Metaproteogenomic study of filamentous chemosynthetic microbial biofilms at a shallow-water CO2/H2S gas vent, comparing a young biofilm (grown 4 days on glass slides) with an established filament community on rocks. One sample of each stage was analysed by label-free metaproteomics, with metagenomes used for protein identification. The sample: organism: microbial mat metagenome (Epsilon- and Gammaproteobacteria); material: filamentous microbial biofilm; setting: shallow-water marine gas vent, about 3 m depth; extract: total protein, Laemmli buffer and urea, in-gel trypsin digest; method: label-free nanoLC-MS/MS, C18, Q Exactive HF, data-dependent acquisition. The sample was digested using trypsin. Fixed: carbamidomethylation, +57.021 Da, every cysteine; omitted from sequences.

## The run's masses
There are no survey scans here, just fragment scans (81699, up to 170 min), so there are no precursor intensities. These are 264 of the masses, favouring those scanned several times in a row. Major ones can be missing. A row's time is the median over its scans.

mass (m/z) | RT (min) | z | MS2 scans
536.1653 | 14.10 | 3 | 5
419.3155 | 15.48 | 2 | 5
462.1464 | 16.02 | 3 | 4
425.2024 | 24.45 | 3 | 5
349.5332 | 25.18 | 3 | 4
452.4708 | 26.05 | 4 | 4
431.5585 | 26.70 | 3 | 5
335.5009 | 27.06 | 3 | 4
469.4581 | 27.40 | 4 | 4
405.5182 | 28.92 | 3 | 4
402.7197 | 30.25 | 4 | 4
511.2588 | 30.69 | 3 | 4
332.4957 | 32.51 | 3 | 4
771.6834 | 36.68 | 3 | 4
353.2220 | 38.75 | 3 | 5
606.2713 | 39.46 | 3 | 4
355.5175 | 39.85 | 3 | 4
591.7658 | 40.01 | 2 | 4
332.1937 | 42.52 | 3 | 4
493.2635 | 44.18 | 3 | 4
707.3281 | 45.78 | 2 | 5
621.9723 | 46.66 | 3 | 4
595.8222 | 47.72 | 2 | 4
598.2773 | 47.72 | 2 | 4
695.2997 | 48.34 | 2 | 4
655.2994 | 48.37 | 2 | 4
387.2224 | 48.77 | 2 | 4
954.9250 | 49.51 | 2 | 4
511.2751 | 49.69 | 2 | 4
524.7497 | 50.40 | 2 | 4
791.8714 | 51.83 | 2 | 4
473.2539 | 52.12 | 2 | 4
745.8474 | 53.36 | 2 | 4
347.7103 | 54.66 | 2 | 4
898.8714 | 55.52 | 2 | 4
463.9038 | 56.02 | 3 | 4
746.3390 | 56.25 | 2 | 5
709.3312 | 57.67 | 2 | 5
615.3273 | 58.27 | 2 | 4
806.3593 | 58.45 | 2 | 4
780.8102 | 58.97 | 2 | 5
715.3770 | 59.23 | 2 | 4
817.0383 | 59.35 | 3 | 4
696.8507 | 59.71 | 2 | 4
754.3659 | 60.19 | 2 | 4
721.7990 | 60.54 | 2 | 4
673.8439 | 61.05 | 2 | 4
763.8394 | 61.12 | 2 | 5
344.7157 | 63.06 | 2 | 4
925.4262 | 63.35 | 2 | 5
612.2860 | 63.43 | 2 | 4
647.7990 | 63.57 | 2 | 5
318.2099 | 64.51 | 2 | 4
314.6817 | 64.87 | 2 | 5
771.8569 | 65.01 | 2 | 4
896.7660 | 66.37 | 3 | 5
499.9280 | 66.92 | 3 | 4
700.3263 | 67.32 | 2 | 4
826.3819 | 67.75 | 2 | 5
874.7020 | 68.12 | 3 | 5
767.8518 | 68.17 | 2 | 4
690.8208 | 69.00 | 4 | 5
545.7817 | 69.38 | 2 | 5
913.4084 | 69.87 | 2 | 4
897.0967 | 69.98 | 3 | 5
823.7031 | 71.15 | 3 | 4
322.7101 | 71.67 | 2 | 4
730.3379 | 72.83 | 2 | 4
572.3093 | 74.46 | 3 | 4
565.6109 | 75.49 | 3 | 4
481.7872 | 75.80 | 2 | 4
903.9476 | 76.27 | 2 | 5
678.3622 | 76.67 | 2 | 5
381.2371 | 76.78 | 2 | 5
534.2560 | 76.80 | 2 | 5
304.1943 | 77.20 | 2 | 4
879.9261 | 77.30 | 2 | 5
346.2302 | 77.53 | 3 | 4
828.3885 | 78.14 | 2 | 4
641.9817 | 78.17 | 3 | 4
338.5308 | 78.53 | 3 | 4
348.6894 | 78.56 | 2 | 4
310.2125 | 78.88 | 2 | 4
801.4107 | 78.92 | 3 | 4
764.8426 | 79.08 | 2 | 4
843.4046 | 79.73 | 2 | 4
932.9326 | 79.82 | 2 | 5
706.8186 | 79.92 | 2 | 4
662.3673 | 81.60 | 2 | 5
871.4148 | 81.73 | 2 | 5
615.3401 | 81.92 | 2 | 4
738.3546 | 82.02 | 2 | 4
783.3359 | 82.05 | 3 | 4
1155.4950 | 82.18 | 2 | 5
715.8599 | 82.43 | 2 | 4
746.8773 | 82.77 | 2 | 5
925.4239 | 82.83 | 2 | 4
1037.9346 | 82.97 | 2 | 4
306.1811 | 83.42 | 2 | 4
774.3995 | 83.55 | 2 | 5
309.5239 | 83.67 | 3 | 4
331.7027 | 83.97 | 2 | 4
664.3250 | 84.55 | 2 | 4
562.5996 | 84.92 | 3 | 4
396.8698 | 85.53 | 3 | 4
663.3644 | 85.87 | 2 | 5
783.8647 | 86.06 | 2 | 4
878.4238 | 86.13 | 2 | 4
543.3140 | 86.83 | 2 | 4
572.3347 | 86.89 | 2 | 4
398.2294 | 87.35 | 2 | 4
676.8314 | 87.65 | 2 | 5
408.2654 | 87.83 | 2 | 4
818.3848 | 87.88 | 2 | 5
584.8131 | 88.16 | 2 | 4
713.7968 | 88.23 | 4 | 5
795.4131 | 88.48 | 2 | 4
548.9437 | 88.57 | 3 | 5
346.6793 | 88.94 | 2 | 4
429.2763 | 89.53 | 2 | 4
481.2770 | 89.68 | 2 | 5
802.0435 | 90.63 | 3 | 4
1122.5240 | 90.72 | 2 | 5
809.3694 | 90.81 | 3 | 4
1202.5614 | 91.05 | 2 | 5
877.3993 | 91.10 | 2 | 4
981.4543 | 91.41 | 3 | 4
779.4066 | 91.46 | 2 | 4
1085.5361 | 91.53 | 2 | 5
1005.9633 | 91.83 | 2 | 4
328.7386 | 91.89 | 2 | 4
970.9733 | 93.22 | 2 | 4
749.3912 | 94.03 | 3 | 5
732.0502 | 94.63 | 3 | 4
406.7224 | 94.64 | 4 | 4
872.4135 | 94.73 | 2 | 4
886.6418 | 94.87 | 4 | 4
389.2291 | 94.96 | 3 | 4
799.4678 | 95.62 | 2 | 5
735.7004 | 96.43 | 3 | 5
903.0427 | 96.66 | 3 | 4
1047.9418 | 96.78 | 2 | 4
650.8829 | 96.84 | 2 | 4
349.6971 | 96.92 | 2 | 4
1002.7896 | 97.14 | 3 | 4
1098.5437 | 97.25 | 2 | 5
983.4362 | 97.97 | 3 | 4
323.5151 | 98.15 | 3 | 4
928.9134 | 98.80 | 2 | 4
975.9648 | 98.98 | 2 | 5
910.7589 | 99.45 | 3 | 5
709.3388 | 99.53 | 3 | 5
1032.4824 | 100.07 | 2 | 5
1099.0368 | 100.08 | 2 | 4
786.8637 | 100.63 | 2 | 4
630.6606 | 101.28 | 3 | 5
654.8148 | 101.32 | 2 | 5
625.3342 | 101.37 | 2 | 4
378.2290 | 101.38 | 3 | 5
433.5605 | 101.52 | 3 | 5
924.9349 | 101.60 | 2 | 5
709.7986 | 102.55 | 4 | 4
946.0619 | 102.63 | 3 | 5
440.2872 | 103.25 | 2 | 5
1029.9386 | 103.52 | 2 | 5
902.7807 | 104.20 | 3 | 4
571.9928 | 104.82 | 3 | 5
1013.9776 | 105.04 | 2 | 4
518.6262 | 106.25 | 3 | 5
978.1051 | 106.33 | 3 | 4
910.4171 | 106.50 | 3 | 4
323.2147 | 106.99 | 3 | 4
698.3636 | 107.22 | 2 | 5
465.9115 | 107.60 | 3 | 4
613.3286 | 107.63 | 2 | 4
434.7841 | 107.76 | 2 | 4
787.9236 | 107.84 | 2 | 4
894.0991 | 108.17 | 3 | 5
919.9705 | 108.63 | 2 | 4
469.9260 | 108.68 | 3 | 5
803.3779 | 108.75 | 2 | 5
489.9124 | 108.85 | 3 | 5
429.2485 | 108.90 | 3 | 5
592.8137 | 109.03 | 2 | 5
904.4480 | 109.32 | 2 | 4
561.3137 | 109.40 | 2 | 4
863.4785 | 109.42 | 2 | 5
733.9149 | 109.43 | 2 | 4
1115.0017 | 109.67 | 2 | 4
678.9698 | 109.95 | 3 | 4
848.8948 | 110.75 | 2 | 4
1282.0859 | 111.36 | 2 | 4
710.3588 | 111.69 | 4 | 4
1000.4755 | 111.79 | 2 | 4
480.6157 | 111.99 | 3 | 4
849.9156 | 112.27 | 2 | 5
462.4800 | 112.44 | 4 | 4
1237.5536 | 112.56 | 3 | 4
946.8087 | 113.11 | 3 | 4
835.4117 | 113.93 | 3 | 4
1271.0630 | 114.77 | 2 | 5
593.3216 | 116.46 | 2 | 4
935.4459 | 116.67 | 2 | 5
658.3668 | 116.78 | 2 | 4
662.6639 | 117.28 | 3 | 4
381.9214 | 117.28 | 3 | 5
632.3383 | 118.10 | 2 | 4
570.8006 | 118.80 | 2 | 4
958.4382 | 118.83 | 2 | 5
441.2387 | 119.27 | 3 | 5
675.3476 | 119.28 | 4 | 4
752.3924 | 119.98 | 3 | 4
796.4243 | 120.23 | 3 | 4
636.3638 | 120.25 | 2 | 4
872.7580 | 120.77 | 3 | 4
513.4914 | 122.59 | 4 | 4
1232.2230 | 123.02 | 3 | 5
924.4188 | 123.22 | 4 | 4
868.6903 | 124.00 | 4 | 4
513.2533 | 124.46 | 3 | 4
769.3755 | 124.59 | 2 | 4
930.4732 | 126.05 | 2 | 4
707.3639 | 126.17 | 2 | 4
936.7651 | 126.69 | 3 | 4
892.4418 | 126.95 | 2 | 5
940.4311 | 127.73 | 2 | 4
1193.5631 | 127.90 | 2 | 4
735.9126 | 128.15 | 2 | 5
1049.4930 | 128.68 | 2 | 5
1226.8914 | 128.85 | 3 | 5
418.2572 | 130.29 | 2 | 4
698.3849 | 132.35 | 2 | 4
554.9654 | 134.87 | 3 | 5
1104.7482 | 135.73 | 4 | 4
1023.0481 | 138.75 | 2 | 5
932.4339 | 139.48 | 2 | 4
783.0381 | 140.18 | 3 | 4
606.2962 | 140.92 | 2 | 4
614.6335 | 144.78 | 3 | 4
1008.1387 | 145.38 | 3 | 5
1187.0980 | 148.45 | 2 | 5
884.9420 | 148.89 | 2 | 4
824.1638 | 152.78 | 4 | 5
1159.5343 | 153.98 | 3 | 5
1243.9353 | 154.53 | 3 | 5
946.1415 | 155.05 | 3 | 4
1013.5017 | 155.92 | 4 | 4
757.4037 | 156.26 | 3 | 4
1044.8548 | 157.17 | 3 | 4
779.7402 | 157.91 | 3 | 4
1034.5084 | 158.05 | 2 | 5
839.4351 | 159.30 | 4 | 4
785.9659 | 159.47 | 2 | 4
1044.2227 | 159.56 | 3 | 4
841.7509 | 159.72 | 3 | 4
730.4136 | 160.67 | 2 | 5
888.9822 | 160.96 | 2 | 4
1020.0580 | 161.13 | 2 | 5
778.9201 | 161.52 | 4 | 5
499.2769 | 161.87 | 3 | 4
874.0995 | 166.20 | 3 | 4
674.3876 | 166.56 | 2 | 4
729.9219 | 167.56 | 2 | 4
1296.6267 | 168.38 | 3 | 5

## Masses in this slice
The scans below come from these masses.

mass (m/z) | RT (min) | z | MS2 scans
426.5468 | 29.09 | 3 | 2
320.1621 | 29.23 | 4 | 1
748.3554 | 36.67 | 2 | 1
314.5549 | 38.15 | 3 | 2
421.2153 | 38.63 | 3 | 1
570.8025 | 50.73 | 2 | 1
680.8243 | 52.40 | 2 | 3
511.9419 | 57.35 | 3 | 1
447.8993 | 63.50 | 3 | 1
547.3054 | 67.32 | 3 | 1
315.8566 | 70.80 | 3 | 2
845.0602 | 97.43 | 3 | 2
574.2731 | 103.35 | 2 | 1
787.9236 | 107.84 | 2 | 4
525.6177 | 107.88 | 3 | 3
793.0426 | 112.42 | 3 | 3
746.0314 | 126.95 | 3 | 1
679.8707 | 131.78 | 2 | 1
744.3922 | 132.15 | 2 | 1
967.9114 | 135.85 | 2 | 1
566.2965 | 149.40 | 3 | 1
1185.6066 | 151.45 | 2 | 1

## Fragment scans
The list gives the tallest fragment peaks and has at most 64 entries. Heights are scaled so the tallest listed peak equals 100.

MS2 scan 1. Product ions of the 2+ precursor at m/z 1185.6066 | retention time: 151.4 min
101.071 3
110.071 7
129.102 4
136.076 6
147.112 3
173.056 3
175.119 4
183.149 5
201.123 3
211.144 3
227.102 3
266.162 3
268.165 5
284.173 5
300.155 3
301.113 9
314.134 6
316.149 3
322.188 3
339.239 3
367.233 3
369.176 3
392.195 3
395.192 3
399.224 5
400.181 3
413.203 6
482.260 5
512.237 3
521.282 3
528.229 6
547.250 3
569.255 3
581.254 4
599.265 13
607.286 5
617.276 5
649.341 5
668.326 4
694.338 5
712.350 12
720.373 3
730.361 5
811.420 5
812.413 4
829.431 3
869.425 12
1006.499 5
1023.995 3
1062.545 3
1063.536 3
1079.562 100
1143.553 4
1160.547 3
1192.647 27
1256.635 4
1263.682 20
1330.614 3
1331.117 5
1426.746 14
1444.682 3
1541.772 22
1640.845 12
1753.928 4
Assignment: no confident match

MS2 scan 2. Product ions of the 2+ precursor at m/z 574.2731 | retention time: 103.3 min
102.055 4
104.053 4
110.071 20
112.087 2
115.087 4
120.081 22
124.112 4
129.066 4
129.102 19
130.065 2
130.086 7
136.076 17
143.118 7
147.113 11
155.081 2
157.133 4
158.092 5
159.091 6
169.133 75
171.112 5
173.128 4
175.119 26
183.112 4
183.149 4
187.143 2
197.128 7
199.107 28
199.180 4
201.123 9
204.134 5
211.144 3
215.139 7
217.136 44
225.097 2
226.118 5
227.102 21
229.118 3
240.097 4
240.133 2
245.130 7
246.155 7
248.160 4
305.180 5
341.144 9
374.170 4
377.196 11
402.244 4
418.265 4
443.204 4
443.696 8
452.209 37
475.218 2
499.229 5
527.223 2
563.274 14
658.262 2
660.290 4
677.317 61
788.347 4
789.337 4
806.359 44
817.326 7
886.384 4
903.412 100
Assignment: LMPENWMAR (confidence 0.99)
Marked peaks:
175.12 y1
246.16 y2
377.20 y3
563.27 y4
677.32 y5
806.36 y6
903.41 y7
452.21 y7++
245.13 b2
158.09 y1-NH3
660.29 y5-NH3
788.35 y6-H2O
789.34 y6-NH3
886.38 y7-NH3
443.20 y7-H2O++
443.70 y7-NH3++
217.14 a2
199.11 int. PE-CO
227.10 int. PE
341.14 int. PEN
527.22 int. PENW
658.26 int. PENWM
102.06 imm(E)
104.05 imm(M)
112.09 imm(R-NH3)
159.09 imm(W)

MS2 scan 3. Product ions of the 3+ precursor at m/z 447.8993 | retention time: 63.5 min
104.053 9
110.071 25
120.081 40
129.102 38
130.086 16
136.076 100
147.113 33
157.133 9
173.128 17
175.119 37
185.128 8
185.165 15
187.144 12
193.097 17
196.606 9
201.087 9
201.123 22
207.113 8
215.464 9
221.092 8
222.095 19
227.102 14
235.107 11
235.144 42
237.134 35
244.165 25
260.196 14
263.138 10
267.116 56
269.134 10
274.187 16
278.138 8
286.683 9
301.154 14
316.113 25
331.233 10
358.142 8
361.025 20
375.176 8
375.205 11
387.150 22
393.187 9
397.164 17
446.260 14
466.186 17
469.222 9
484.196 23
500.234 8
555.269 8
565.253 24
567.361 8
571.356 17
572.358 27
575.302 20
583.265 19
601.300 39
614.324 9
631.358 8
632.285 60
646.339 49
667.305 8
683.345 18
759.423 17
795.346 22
Assignment: VHCSVLAEDAIK (confidence 0.99)
Marked peaks:
147.11 y1
260.20 y2
331.23 y3
446.26 y4
575.30 y5
646.34 y6
759.42 y7
237.13 b2
397.16 b3
484.20 b4
583.27 b5
129.10 y1-H2O
130.09 y1-NH3
466.19 b4-H2O
565.25 b5-H2O
555.27 a5
316.11 int. AED
387.15 int. AEDA
110.07 imm(H)

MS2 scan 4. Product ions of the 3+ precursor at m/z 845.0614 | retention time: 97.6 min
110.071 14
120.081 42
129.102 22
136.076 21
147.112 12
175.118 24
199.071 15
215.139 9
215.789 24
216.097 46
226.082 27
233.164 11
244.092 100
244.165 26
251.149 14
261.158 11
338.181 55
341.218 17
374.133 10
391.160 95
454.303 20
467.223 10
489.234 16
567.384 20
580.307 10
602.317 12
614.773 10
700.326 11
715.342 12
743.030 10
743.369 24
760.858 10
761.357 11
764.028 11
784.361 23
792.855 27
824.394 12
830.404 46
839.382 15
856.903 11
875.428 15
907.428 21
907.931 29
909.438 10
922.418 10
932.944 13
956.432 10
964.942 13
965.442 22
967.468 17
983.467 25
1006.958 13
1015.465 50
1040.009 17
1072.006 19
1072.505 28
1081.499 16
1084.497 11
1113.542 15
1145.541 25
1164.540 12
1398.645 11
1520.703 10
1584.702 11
Assignment: NEFLTDTKGEGIM(ox)NHSYLEYR (confidence 0.99)
Marked peaks:
175.12 y1
338.18 y2
467.22 y3
580.31 y4
743.37 y5
830.40 y6
967.47 y7
1081.50 y8
614.77 y9++
1398.65 y11
1584.70 y13
792.86 y13++
856.90 y14++
907.43 y15++
964.94 y16++
1015.47 y17++
1072.01 y18++
1145.54 y19++
764.03 y19+++
244.09 b2
391.16 b3
1164.54 y9-CH4SO
1520.70 y13-CH4SO
760.86 y13-CH4SO++
875.43 y15-CH4SO++
932.94 y16-CH4SO++
956.43 y16-NH3++
983.47 y17-CH4SO++
1006.96 y17-NH3++
1040.01 y18-CH4SO++
1113.54 y19-CH4SO++
226.08 b2-H2O
374.13 b3-NH3
216.10 a2
839.38 precursor-NH3+++
215.14 int. LT
233.16 int. FL-CO
261.16 int. FL
110.07 imm(H)
120.08 imm(F)
136.08 imm(Y)
761.36 y13-CH4SO++ isotope
907.93 y15++ isotope
965.44 y16++ isotope
1072.51 y18++ isotope

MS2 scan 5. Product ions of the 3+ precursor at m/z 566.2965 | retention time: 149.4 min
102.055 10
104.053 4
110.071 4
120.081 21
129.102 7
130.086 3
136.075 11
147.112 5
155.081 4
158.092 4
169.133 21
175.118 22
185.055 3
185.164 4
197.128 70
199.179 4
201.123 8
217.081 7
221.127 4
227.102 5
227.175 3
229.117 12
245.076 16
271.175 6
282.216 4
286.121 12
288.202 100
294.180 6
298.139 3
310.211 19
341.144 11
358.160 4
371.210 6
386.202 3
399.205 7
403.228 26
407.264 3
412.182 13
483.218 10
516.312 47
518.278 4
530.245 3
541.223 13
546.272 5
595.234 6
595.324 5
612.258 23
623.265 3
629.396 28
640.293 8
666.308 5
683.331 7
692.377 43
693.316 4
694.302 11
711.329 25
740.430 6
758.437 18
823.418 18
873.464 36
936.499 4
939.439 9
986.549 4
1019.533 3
Assignment: APENAEVIDELLDLR (confidence 0.99)
Marked peaks:
175.12 y1
288.20 y2
403.23 y3
516.31 y4
629.40 y5
758.44 y6
873.46 y7
986.55 y8
298.14 b3
412.18 b4
483.22 b5
612.26 b6
711.33 b7
939.44 b9
158.09 y1-NH3
271.18 y2-NH3
386.20 y3-NH3
740.43 y6-H2O
371.21 y6-NH3++
595.23 b6-NH3
693.32 b7-H2O
694.30 b7-NH3
683.33 a7
199.18 int. LL-CO
201.12 int. EV-CO
217.08 int. DE-CO
227.10 int. PE
227.18 int. LL
229.12 int. EV
245.08 int. DE
341.14 int. PEN
358.16 int. IDE
541.22 int. PENAE
640.29 int. PENAEV
102.06 imm(E)

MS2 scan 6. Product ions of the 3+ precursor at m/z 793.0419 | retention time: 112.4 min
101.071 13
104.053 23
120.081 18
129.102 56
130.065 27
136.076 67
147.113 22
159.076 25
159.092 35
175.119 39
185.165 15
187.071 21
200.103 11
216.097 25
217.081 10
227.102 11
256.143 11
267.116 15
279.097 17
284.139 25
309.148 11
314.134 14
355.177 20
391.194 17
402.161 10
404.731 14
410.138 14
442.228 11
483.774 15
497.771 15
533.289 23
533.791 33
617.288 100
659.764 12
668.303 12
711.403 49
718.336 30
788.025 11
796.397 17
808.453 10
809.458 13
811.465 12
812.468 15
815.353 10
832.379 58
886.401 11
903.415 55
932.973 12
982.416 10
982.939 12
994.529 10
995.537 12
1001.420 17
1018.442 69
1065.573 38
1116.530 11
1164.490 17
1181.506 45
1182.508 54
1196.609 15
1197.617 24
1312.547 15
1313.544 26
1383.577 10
Assignment: unidentified

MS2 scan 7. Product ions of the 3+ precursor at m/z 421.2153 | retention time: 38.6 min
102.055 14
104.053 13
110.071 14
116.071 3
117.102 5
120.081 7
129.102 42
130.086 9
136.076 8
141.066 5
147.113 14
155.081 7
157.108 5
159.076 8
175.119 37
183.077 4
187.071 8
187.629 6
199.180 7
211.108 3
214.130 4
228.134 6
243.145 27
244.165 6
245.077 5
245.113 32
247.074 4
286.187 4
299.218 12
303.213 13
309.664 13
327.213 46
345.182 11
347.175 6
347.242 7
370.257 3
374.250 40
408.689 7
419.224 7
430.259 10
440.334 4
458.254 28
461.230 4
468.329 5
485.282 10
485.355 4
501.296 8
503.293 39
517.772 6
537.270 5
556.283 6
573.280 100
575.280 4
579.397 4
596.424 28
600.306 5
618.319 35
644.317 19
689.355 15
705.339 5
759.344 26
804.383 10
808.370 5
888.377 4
Assignment: RGLMDADEAKR (confidence 0.99)
Marked peaks:
175.12 y1
303.21 y2
374.25 y3
187.63 y3++
503.29 y4
618.32 y5
309.66 y5++
689.36 y6
345.18 y6++
804.38 y7
214.13 b2
327.21 b3
458.25 b4
573.28 b5
644.32 b6
759.34 b7
157.11 y1-H2O
286.19 y2-NH3
485.28 y4-H2O
243.15 y4-H2O++
600.31 y5-H2O
299.22 a3
430.26 a4
159.08 int. DA-CO
187.07 int. DA
245.08 int. DE
247.07 int. MD
102.06 imm(E)
104.05 imm(M)

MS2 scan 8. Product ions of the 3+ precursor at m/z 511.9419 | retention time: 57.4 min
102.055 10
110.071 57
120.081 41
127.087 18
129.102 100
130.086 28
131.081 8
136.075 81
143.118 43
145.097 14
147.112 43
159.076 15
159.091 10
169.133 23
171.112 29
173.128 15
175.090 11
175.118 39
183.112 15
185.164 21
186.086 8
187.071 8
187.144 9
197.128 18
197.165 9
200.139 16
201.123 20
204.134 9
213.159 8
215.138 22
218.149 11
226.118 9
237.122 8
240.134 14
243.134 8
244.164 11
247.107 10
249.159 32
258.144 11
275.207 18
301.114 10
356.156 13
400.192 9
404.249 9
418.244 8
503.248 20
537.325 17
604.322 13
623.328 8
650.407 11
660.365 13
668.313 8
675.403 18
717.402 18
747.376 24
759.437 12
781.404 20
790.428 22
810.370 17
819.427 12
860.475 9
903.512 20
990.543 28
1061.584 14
Assignment: VASGGTASLDSAIEKK (confidence 0.99)
Marked peaks:
147.11 y1
275.21 y2
404.25 y3
675.40 y6
790.43 y7
903.51 y8
990.54 y9
1061.58 y10
171.11 b2
258.14 b3
129.10 y1-H2O
130.09 y1-NH3
240.13 b3-H2O
143.12 a2
102.06 imm(E)

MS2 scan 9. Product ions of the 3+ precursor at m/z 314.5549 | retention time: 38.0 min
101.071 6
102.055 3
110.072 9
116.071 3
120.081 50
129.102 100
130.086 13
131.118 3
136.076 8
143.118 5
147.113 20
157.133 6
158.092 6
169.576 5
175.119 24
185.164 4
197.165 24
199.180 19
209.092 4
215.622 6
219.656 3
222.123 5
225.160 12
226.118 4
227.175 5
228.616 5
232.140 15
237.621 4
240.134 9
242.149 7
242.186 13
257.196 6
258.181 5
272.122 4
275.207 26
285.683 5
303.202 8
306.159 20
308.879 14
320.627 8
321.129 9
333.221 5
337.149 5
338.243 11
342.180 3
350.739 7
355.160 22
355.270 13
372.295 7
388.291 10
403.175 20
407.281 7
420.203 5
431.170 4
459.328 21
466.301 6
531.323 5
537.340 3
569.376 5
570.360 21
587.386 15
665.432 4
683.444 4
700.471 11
Assignment: KILQAIKK (confidence 0.95); or KIIQALKK (confidence 0.05)
The sequence fits with Ile and with Leu.
Marked peaks for the leading candidate:
147.11 y1
275.21 y2
388.29 y3
459.33 y4
587.39 y5
700.47 y6
350.74 y6++
407.28 y7++
242.19 b2
355.27 b3
129.10 y1-H2O
130.09 y1-NH3
257.20 y2-H2O
258.18 y2-NH3
570.36 y5-NH3
285.68 y5-NH3++
683.44 y6-NH3
225.16 b2-NH3
338.24 b3-NH3
466.30 b4-NH3
537.34 b5-NH3
308.88 precursor-NH3+++
101.07 imm(Q)

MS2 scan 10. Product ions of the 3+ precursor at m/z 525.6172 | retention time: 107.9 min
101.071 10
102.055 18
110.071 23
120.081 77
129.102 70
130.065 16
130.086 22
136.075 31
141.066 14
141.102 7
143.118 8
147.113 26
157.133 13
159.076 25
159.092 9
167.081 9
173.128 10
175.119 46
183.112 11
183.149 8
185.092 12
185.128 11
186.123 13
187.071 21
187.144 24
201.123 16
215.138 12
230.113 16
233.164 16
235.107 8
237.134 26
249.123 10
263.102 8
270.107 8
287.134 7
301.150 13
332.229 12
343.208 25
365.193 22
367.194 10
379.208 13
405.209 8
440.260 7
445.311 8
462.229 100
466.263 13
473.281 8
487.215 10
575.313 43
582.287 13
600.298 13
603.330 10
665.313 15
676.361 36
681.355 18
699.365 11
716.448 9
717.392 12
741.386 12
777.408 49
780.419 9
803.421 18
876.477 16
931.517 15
Assignment: GETQAIVVTTLGTER (confidence 0.99)
Marked peaks:
175.12 y1
405.21 y3
462.23 y4
575.31 y5
676.36 y6
777.41 y7
876.48 y8
187.07 b2
487.22 b5
600.30 b6
699.37 b7
287.13 y2-NH3
270.11 b3-H2O
582.29 b6-H2O
681.36 b7-H2O
780.42 b8-H2O
159.08 a2
301.15 int. TQA
101.07 imm(Q)
102.06 imm(E)

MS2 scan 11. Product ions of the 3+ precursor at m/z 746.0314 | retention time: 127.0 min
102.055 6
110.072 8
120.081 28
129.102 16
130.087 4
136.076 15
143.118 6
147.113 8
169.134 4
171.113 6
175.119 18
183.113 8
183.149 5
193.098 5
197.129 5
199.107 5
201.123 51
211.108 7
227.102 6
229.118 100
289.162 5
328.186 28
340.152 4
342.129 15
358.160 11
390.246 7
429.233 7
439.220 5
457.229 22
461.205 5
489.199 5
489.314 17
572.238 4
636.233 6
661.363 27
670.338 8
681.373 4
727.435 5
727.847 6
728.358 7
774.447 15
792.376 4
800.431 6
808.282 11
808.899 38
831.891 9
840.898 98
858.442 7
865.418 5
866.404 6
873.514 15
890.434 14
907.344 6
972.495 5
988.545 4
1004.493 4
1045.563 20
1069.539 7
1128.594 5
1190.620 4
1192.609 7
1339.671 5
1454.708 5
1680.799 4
Assignment: VEVEVPEDYMGDVIGDVSKR (confidence 0.99)
Marked peaks:
175.12 y1
390.25 y3
489.31 y4
661.36 y6
774.45 y7
873.51 y8
988.55 y9
1045.56 y10
1339.67 y12
670.34 y12++
1454.71 y13
727.85 y13++
792.38 y14++
1680.80 y15
840.90 y15++
890.43 y16++
1004.49 y18++
229.12 b2
328.19 b3
457.23 b4
831.89 y15-H2O++
211.11 b2-H2O
439.22 b4-H2O
201.12 a2
429.23 a4
143.12 int. IG-CO
169.13 int. VP-CO
171.11 int. IG
197.13 int. VP
199.11 int. PE-CO
227.10 int. PE
340.15 int. EVE-H2O
342.13 int. PED
358.16 int. EVE
636.23 int. PEDYM
102.06 imm(E)
136.08 imm(Y)

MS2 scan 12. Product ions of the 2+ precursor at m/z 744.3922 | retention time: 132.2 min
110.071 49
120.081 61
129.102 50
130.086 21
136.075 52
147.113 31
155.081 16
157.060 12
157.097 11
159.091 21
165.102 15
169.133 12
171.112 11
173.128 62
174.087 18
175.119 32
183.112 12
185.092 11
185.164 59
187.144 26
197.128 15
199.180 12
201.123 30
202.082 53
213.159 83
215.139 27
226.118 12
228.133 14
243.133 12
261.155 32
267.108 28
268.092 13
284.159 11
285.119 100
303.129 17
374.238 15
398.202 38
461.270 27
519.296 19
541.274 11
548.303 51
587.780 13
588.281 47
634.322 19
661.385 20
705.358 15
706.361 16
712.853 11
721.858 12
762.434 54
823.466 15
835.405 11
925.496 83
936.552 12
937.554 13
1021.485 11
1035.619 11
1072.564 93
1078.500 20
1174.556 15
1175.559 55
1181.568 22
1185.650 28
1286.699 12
Assignment: NSTLFYTLSSLNK (confidence 0.99)
Marked peaks:
147.11 y1
261.16 y2
374.24 y3
461.27 y4
548.30 y5
661.39 y6
762.43 y7
925.50 y8
1072.56 y9
1185.65 y10
1286.70 y11
202.08 b2
303.13 b3
129.10 y1-H2O
130.09 y1-NH3
285.12 b3-H2O
398.20 b4-H2O
174.09 a2
173.13 int. LS-CO
183.11 int. LS-H2O
187.14 int. TL-CO
197.13 int. TL-H2O
201.12 int. LS
215.14 int. TL
228.13 int. LN
120.08 imm(F)
136.08 imm(Y)

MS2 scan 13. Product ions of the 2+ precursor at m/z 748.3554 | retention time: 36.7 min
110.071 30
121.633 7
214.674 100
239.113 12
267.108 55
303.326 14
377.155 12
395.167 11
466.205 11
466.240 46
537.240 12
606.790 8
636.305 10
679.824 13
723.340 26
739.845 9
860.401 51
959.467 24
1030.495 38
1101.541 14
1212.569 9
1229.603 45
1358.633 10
Assignment: HEQAAVHAADGFSR (confidence 0.99)
Marked peaks:
466.24 y4
723.34 y7
860.40 y8
959.47 y9
1101.54 y11
1229.60 y12
1358.63 y13
679.82 y13++
267.11 b2
395.17 b3
466.21 b4
537.24 b5
636.31 b6
1212.57 y12-NH3
606.79 y12-NH3++
377.16 b3-H2O
239.11 a2
739.85 precursor-NH3++
110.07 imm(H)

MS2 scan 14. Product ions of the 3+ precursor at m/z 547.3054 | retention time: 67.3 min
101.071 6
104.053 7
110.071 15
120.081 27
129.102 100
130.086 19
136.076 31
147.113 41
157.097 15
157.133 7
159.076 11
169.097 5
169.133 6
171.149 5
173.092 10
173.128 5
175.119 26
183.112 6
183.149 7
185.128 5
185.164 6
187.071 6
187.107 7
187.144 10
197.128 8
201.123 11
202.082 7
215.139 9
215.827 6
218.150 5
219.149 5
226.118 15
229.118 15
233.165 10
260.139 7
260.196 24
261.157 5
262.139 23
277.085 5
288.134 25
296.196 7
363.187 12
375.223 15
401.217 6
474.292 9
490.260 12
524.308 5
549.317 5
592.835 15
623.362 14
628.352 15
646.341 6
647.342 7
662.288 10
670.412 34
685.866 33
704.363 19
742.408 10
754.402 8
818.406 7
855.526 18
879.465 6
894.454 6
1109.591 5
Assignment: GVIDASNQGKPVVLDK (confidence 0.99)
Marked peaks:
147.11 y1
262.14 y2
375.22 y3
474.29 y4
670.41 y6
855.53 y8
549.32 y10++
592.84 y11++
628.35 y12++
685.87 y13++
742.41 y14++
157.10 b2
130.09 y1-NH3
129.10 a2
159.08 int. AS
169.13 int. PV-CO
187.07 int. DA
197.13 int. PV
201.12 int. ID-CO
202.08 int. SN
229.12 int. ID
296.20 int. PVV
524.31 int. PVVLD
101.07 imm(Q)

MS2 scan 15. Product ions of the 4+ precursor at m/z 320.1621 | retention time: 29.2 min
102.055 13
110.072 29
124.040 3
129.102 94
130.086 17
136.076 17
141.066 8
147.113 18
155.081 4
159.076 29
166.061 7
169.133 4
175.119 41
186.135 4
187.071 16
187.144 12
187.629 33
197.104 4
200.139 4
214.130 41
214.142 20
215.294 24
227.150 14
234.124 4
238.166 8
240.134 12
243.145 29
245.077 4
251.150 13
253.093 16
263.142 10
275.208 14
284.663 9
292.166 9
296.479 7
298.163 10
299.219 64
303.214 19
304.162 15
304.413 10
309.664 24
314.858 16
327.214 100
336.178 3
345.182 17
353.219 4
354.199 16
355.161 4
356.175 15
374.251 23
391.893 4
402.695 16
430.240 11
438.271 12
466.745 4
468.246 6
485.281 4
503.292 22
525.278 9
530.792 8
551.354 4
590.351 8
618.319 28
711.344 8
Against scan 7, the neutral mass is about 16.00 Da heavier. Recurring here: scan 7's y1, y2, y3, y3++, y4, y5, y5++ and y6++.
Assignment: RGLM(ox)DADEAKR (confidence 0.99)
Marked peaks:
175.12 y1
303.21 y2
374.25 y3
187.63 y3++
503.29 y4
618.32 y5
309.66 y5++
345.18 y6++
402.70 y7++
214.13 b2
327.21 b3
485.28 y4-H2O
243.15 y4-H2O++
336.18 y6-H2O++
197.10 b2-NH3
525.28 b5-CH4SO
711.34 b7-CH4SO
186.14 a2
299.22 a3
304.16 precursor-CH4SO++++
159.08 int. DA-CO
187.07 int. DA
200.14 int. AK
245.08 int. DE
102.06 imm(E)
304.41 precursor-CH4SO++++ isotope

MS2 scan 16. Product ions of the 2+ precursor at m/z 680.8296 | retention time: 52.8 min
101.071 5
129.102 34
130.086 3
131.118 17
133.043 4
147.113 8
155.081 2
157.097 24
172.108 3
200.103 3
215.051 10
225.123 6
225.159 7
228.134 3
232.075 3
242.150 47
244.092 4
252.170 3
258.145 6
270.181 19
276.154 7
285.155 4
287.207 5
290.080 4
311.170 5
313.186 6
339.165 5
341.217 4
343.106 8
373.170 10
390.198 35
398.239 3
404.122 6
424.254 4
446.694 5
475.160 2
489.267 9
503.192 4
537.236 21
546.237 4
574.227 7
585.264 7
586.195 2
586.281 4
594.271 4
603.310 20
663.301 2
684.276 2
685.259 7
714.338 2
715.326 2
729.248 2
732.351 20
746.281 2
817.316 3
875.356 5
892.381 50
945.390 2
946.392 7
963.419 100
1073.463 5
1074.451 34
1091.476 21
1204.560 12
Assignment: GVLQACENVNEK (confidence 0.99)
Marked peaks:
147.11 y1
276.15 y2
390.20 y3
489.27 y4
603.31 y5
732.35 y6
892.38 y7
446.69 y7++
963.42 y8
1091.48 y9
546.24 y9++
1204.56 y10
157.10 b2
270.18 b3
398.24 b4
130.09 y1-NH3
258.15 y2-H2O
373.17 y3-NH3
586.28 y5-NH3
714.34 y6-H2O
715.33 y6-NH3
875.36 y7-NH3
946.39 y8-NH3
1073.46 y9-H2O
1074.45 y9-NH3
537.24 y9-H2O++
594.27 y10-NH3++
252.17 b3-H2O
129.10 a2
172.11 int. QA-CO
200.10 int. QA
232.08 int. AC
242.15 int. LQ
244.09 int. EN
290.08 int. CE
313.19 int. LQA
341.22 int. VLQ
404.12 int. CEN
475.16 int. ACEN
503.19 int. CENV
101.07 imm(Q)
133.04 imm(C(cam))

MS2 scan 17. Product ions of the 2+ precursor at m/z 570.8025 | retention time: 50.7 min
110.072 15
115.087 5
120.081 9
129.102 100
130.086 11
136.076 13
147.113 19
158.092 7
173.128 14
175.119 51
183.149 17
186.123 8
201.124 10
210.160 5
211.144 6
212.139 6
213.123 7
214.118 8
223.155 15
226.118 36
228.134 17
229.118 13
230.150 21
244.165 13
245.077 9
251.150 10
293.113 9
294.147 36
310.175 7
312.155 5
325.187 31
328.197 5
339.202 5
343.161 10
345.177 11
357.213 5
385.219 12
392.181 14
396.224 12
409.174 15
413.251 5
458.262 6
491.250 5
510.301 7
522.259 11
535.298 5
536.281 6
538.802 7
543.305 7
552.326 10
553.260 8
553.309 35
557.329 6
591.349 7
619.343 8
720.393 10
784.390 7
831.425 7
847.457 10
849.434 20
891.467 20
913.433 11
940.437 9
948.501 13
Assignment: KVEYVIN(deam)M(ox)K (confidence 0.99)
Marked peaks:
147.11 y1
294.15 y2
409.17 y3
522.26 y4
784.39 y6
913.43 y7
357.21 b3
619.34 b5
310.18 b5++
847.46 b7
129.10 y1-H2O
130.09 y1-NH3
230.15 y2-CH4SO
345.18 y3-CH4SO
458.26 y4-CH4SO
557.33 y5-CH4SO
720.39 y6-CH4SO
849.43 y7-CH4SO
948.50 y8-CH4SO
210.16 b2-H2O
211.14 b2-NH3
339.20 b3-H2O
591.35 a5
538.80 precursor-CH4SO++
136.08 imm(Y)

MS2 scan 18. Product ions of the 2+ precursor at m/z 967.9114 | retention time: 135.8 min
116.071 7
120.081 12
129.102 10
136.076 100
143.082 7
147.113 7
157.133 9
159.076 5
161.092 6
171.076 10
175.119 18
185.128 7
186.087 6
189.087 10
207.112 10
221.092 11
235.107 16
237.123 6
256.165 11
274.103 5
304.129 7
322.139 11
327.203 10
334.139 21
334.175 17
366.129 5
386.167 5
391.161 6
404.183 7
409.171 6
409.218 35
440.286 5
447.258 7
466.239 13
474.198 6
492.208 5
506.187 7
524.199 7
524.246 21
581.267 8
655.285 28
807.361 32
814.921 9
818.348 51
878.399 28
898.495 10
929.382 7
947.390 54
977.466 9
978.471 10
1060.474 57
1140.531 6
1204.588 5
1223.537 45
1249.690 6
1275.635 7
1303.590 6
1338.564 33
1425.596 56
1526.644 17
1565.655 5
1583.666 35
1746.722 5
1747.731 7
Assignment: STYGTSDYLEYMDSFR (confidence 0.99)
Marked peaks:
175.12 y1
409.22 y3
524.25 y4
655.29 y5
818.35 y6
947.39 y7
1060.47 y8
1223.54 y9
1338.56 y10
1425.60 y11
1526.64 y12
1583.67 y13
1746.72 y14
189.09 b2
409.17 b4
929.38 y7-H2O
1565.66 y13-H2O
171.08 b2-H2O
334.14 b3-H2O
391.16 b4-H2O
492.21 b5-H2O
161.09 a2
159.08 int. GT
207.11 int. SF-CO
221.09 int. YG
235.11 int. SF
304.13 int. TYG-H2O
322.14 int. TYG
366.13 int. SDY
120.08 imm(F)
136.08 imm(Y)
1747.73 y14 isotope

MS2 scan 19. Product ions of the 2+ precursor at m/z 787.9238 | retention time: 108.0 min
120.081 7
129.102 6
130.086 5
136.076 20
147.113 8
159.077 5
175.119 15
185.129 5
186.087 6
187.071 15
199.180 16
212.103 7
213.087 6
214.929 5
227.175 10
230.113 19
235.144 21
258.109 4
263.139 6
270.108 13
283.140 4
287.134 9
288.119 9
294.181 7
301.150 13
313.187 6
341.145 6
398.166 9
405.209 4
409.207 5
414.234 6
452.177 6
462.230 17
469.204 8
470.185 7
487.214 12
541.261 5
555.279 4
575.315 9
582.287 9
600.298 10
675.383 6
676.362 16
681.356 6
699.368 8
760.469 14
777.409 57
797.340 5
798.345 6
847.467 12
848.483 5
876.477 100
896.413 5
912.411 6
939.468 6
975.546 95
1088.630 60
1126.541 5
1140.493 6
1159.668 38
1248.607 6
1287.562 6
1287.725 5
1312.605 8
The same neutral mass as scan 10, at another charge and at about the same time. Shared peaks include scan 10's b7, y1, y3, y4, y5, y6, y7 and y8.
Assignment: GETQAIVVTTLGTER (confidence 0.99)
Marked peaks:
175.12 y1
405.21 y3
462.23 y4
575.32 y5
676.36 y6
777.41 y7
876.48 y8
975.55 y9
1088.63 y10
1159.67 y11
1287.73 y12
187.07 b2
288.12 b3
487.21 b5
600.30 b6
699.37 b7
287.13 y2-NH3
270.11 b3-H2O
398.17 b4-H2O
469.20 b5-H2O
470.19 b5-NH3
582.29 b6-H2O
681.36 b7-H2O
159.08 a2
185.13 int. AI
212.10 int. TQ-H2O
230.11 int. TQ
283.14 int. TQA-H2O
301.15 int. TQA
313.19 int. QAI
414.23 int. TQAI

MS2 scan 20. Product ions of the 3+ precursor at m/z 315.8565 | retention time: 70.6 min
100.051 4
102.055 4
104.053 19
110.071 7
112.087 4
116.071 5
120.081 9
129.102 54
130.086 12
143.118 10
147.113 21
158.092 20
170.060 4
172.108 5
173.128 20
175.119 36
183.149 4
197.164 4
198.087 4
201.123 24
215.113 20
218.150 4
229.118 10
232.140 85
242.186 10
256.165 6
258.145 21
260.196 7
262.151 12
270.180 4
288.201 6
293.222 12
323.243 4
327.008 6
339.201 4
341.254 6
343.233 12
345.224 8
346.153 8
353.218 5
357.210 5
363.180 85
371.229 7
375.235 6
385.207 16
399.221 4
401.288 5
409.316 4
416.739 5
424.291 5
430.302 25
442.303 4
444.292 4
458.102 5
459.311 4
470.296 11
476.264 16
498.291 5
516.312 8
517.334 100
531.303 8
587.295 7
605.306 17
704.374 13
Assignment: LKVELMGR (confidence 0.99)
Marked peaks:
175.12 y1
232.14 y2
363.18 y3
476.26 y4
605.31 y5
704.37 y6
416.74 y7++
242.19 b2
341.25 b3
470.30 b4
158.09 y1-NH3
215.11 y2-NH3
346.15 y3-NH3
587.30 y5-H2O
323.24 b3-H2O
442.30 a4
201.12 int. VE-CO
229.12 int. VE
339.20 int. KVE-H2O
357.21 int. KVE
102.06 imm(E)
104.05 imm(M)
112.09 imm(R-NH3)

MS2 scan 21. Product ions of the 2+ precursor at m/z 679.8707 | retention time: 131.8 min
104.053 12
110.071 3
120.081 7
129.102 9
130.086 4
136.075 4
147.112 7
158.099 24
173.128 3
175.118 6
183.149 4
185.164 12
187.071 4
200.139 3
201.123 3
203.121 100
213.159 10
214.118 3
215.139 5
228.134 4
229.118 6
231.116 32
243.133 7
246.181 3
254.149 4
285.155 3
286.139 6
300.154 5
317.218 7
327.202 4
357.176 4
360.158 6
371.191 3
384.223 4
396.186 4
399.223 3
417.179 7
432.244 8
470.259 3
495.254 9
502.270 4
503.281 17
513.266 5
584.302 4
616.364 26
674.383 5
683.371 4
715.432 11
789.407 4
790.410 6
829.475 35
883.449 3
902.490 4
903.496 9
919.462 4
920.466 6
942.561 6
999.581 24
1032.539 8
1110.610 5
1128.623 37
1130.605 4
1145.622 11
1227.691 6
Assignment: MVEGINVLADAVK (confidence 0.99)
Marked peaks:
147.11 y1
246.18 y2
317.22 y3
432.24 y4
503.28 y5
616.36 y6
715.43 y7
829.48 y8
942.56 y9
999.58 y10
1128.62 y11
1227.69 y12
231.12 b2
360.16 b3
417.18 b4
129.10 y1-H2O
130.09 y1-NH3
1110.61 y11-H2O
203.12 a2
185.16 int. VL-CO
187.07 int. EG
200.14 int. IN-CO
201.12 int. VE-CO
213.16 int. VL
214.12 int. NV
228.13 int. IN
229.12 int. VE
285.16 int. GIN
286.14 int. VEG
300.15 int. EGI
327.20 int. INV
357.18 int. ADAV
371.19 int. LADA
384.22 int. GINV
399.22 int. VEGI
104.05 imm(M)

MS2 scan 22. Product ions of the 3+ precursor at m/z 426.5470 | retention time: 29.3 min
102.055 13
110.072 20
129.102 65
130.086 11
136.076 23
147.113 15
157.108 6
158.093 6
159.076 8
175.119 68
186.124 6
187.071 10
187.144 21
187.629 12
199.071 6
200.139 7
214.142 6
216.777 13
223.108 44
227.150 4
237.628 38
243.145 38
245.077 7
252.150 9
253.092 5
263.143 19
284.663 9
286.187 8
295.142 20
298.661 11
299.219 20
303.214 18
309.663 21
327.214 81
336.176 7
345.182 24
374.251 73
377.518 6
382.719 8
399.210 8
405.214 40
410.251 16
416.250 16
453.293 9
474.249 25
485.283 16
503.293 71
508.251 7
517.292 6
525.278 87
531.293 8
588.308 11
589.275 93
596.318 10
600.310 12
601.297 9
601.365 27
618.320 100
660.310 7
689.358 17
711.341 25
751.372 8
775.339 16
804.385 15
Same neutral mass as scan 15, in a different charge state and at about the same time. Recurring here: scan 15's y1, y2, y3, y3++, y4, y5, y5++ and y6++.
Assignment: RGLM(ox)DADEAKR (confidence 0.99)
Marked peaks:
175.12 y1
303.21 y2
374.25 y3
187.63 y3++
503.29 y4
252.15 y4++
618.32 y5
309.66 y5++
689.36 y6
345.18 y6++
804.39 y7
327.21 b3
474.25 b4
237.63 b4++
589.28 b5
295.14 b5++
660.31 b6
775.34 b7
157.11 y1-H2O
158.09 y1-NH3
286.19 y2-NH3
485.28 y4-H2O
243.15 y4-H2O++
600.31 y5-H2O
601.30 y5-NH3
336.18 y6-H2O++
410.25 b4-CH4SO
525.28 b5-CH4SO
596.32 b6-CH4SO
711.34 b7-CH4SO
299.22 a3
405.21 precursor-CH4SO+++
159.08 int. DA-CO
187.07 int. DA
200.14 int. AK
245.08 int. DE
102.06 imm(E)

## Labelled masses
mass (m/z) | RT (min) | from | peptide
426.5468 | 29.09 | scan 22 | RGLM(ox)DADEAKR
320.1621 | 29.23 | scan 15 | RGLM(ox)DADEAKR
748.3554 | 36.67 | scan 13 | HEQAAVHAADGFSR
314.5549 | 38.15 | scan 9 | KILQAIKK
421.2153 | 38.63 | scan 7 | RGLMDADEAKR
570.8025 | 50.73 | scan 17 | KVEYVIN(deam)M(ox)K
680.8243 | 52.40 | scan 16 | GVLQACENVNEK
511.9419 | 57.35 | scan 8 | VASGGTASLDSAIEKK
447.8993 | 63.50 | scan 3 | VHCSVLAEDAIK
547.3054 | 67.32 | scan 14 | GVIDASNQGKPVVLDK
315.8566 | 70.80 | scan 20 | LKVELMGR
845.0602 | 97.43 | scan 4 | NEFLTDTKGEGIM(ox)NHSYLEYR
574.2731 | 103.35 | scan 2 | LMPENWMAR
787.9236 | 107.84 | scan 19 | GETQAIVVTTLGTER
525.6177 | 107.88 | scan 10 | GETQAIVVTTLGTER
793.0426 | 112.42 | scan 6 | unassigned
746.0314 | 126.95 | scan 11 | VEVEVPEDYMGDVIGDVSKR
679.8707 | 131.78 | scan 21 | MVEGINVLADAVK
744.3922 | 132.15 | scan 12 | NSTLFYTLSSLNK
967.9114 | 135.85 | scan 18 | STYGTSDYLEYMDSFR
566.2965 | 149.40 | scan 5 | APENAEVIDELLDLR
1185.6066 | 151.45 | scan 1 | unassigned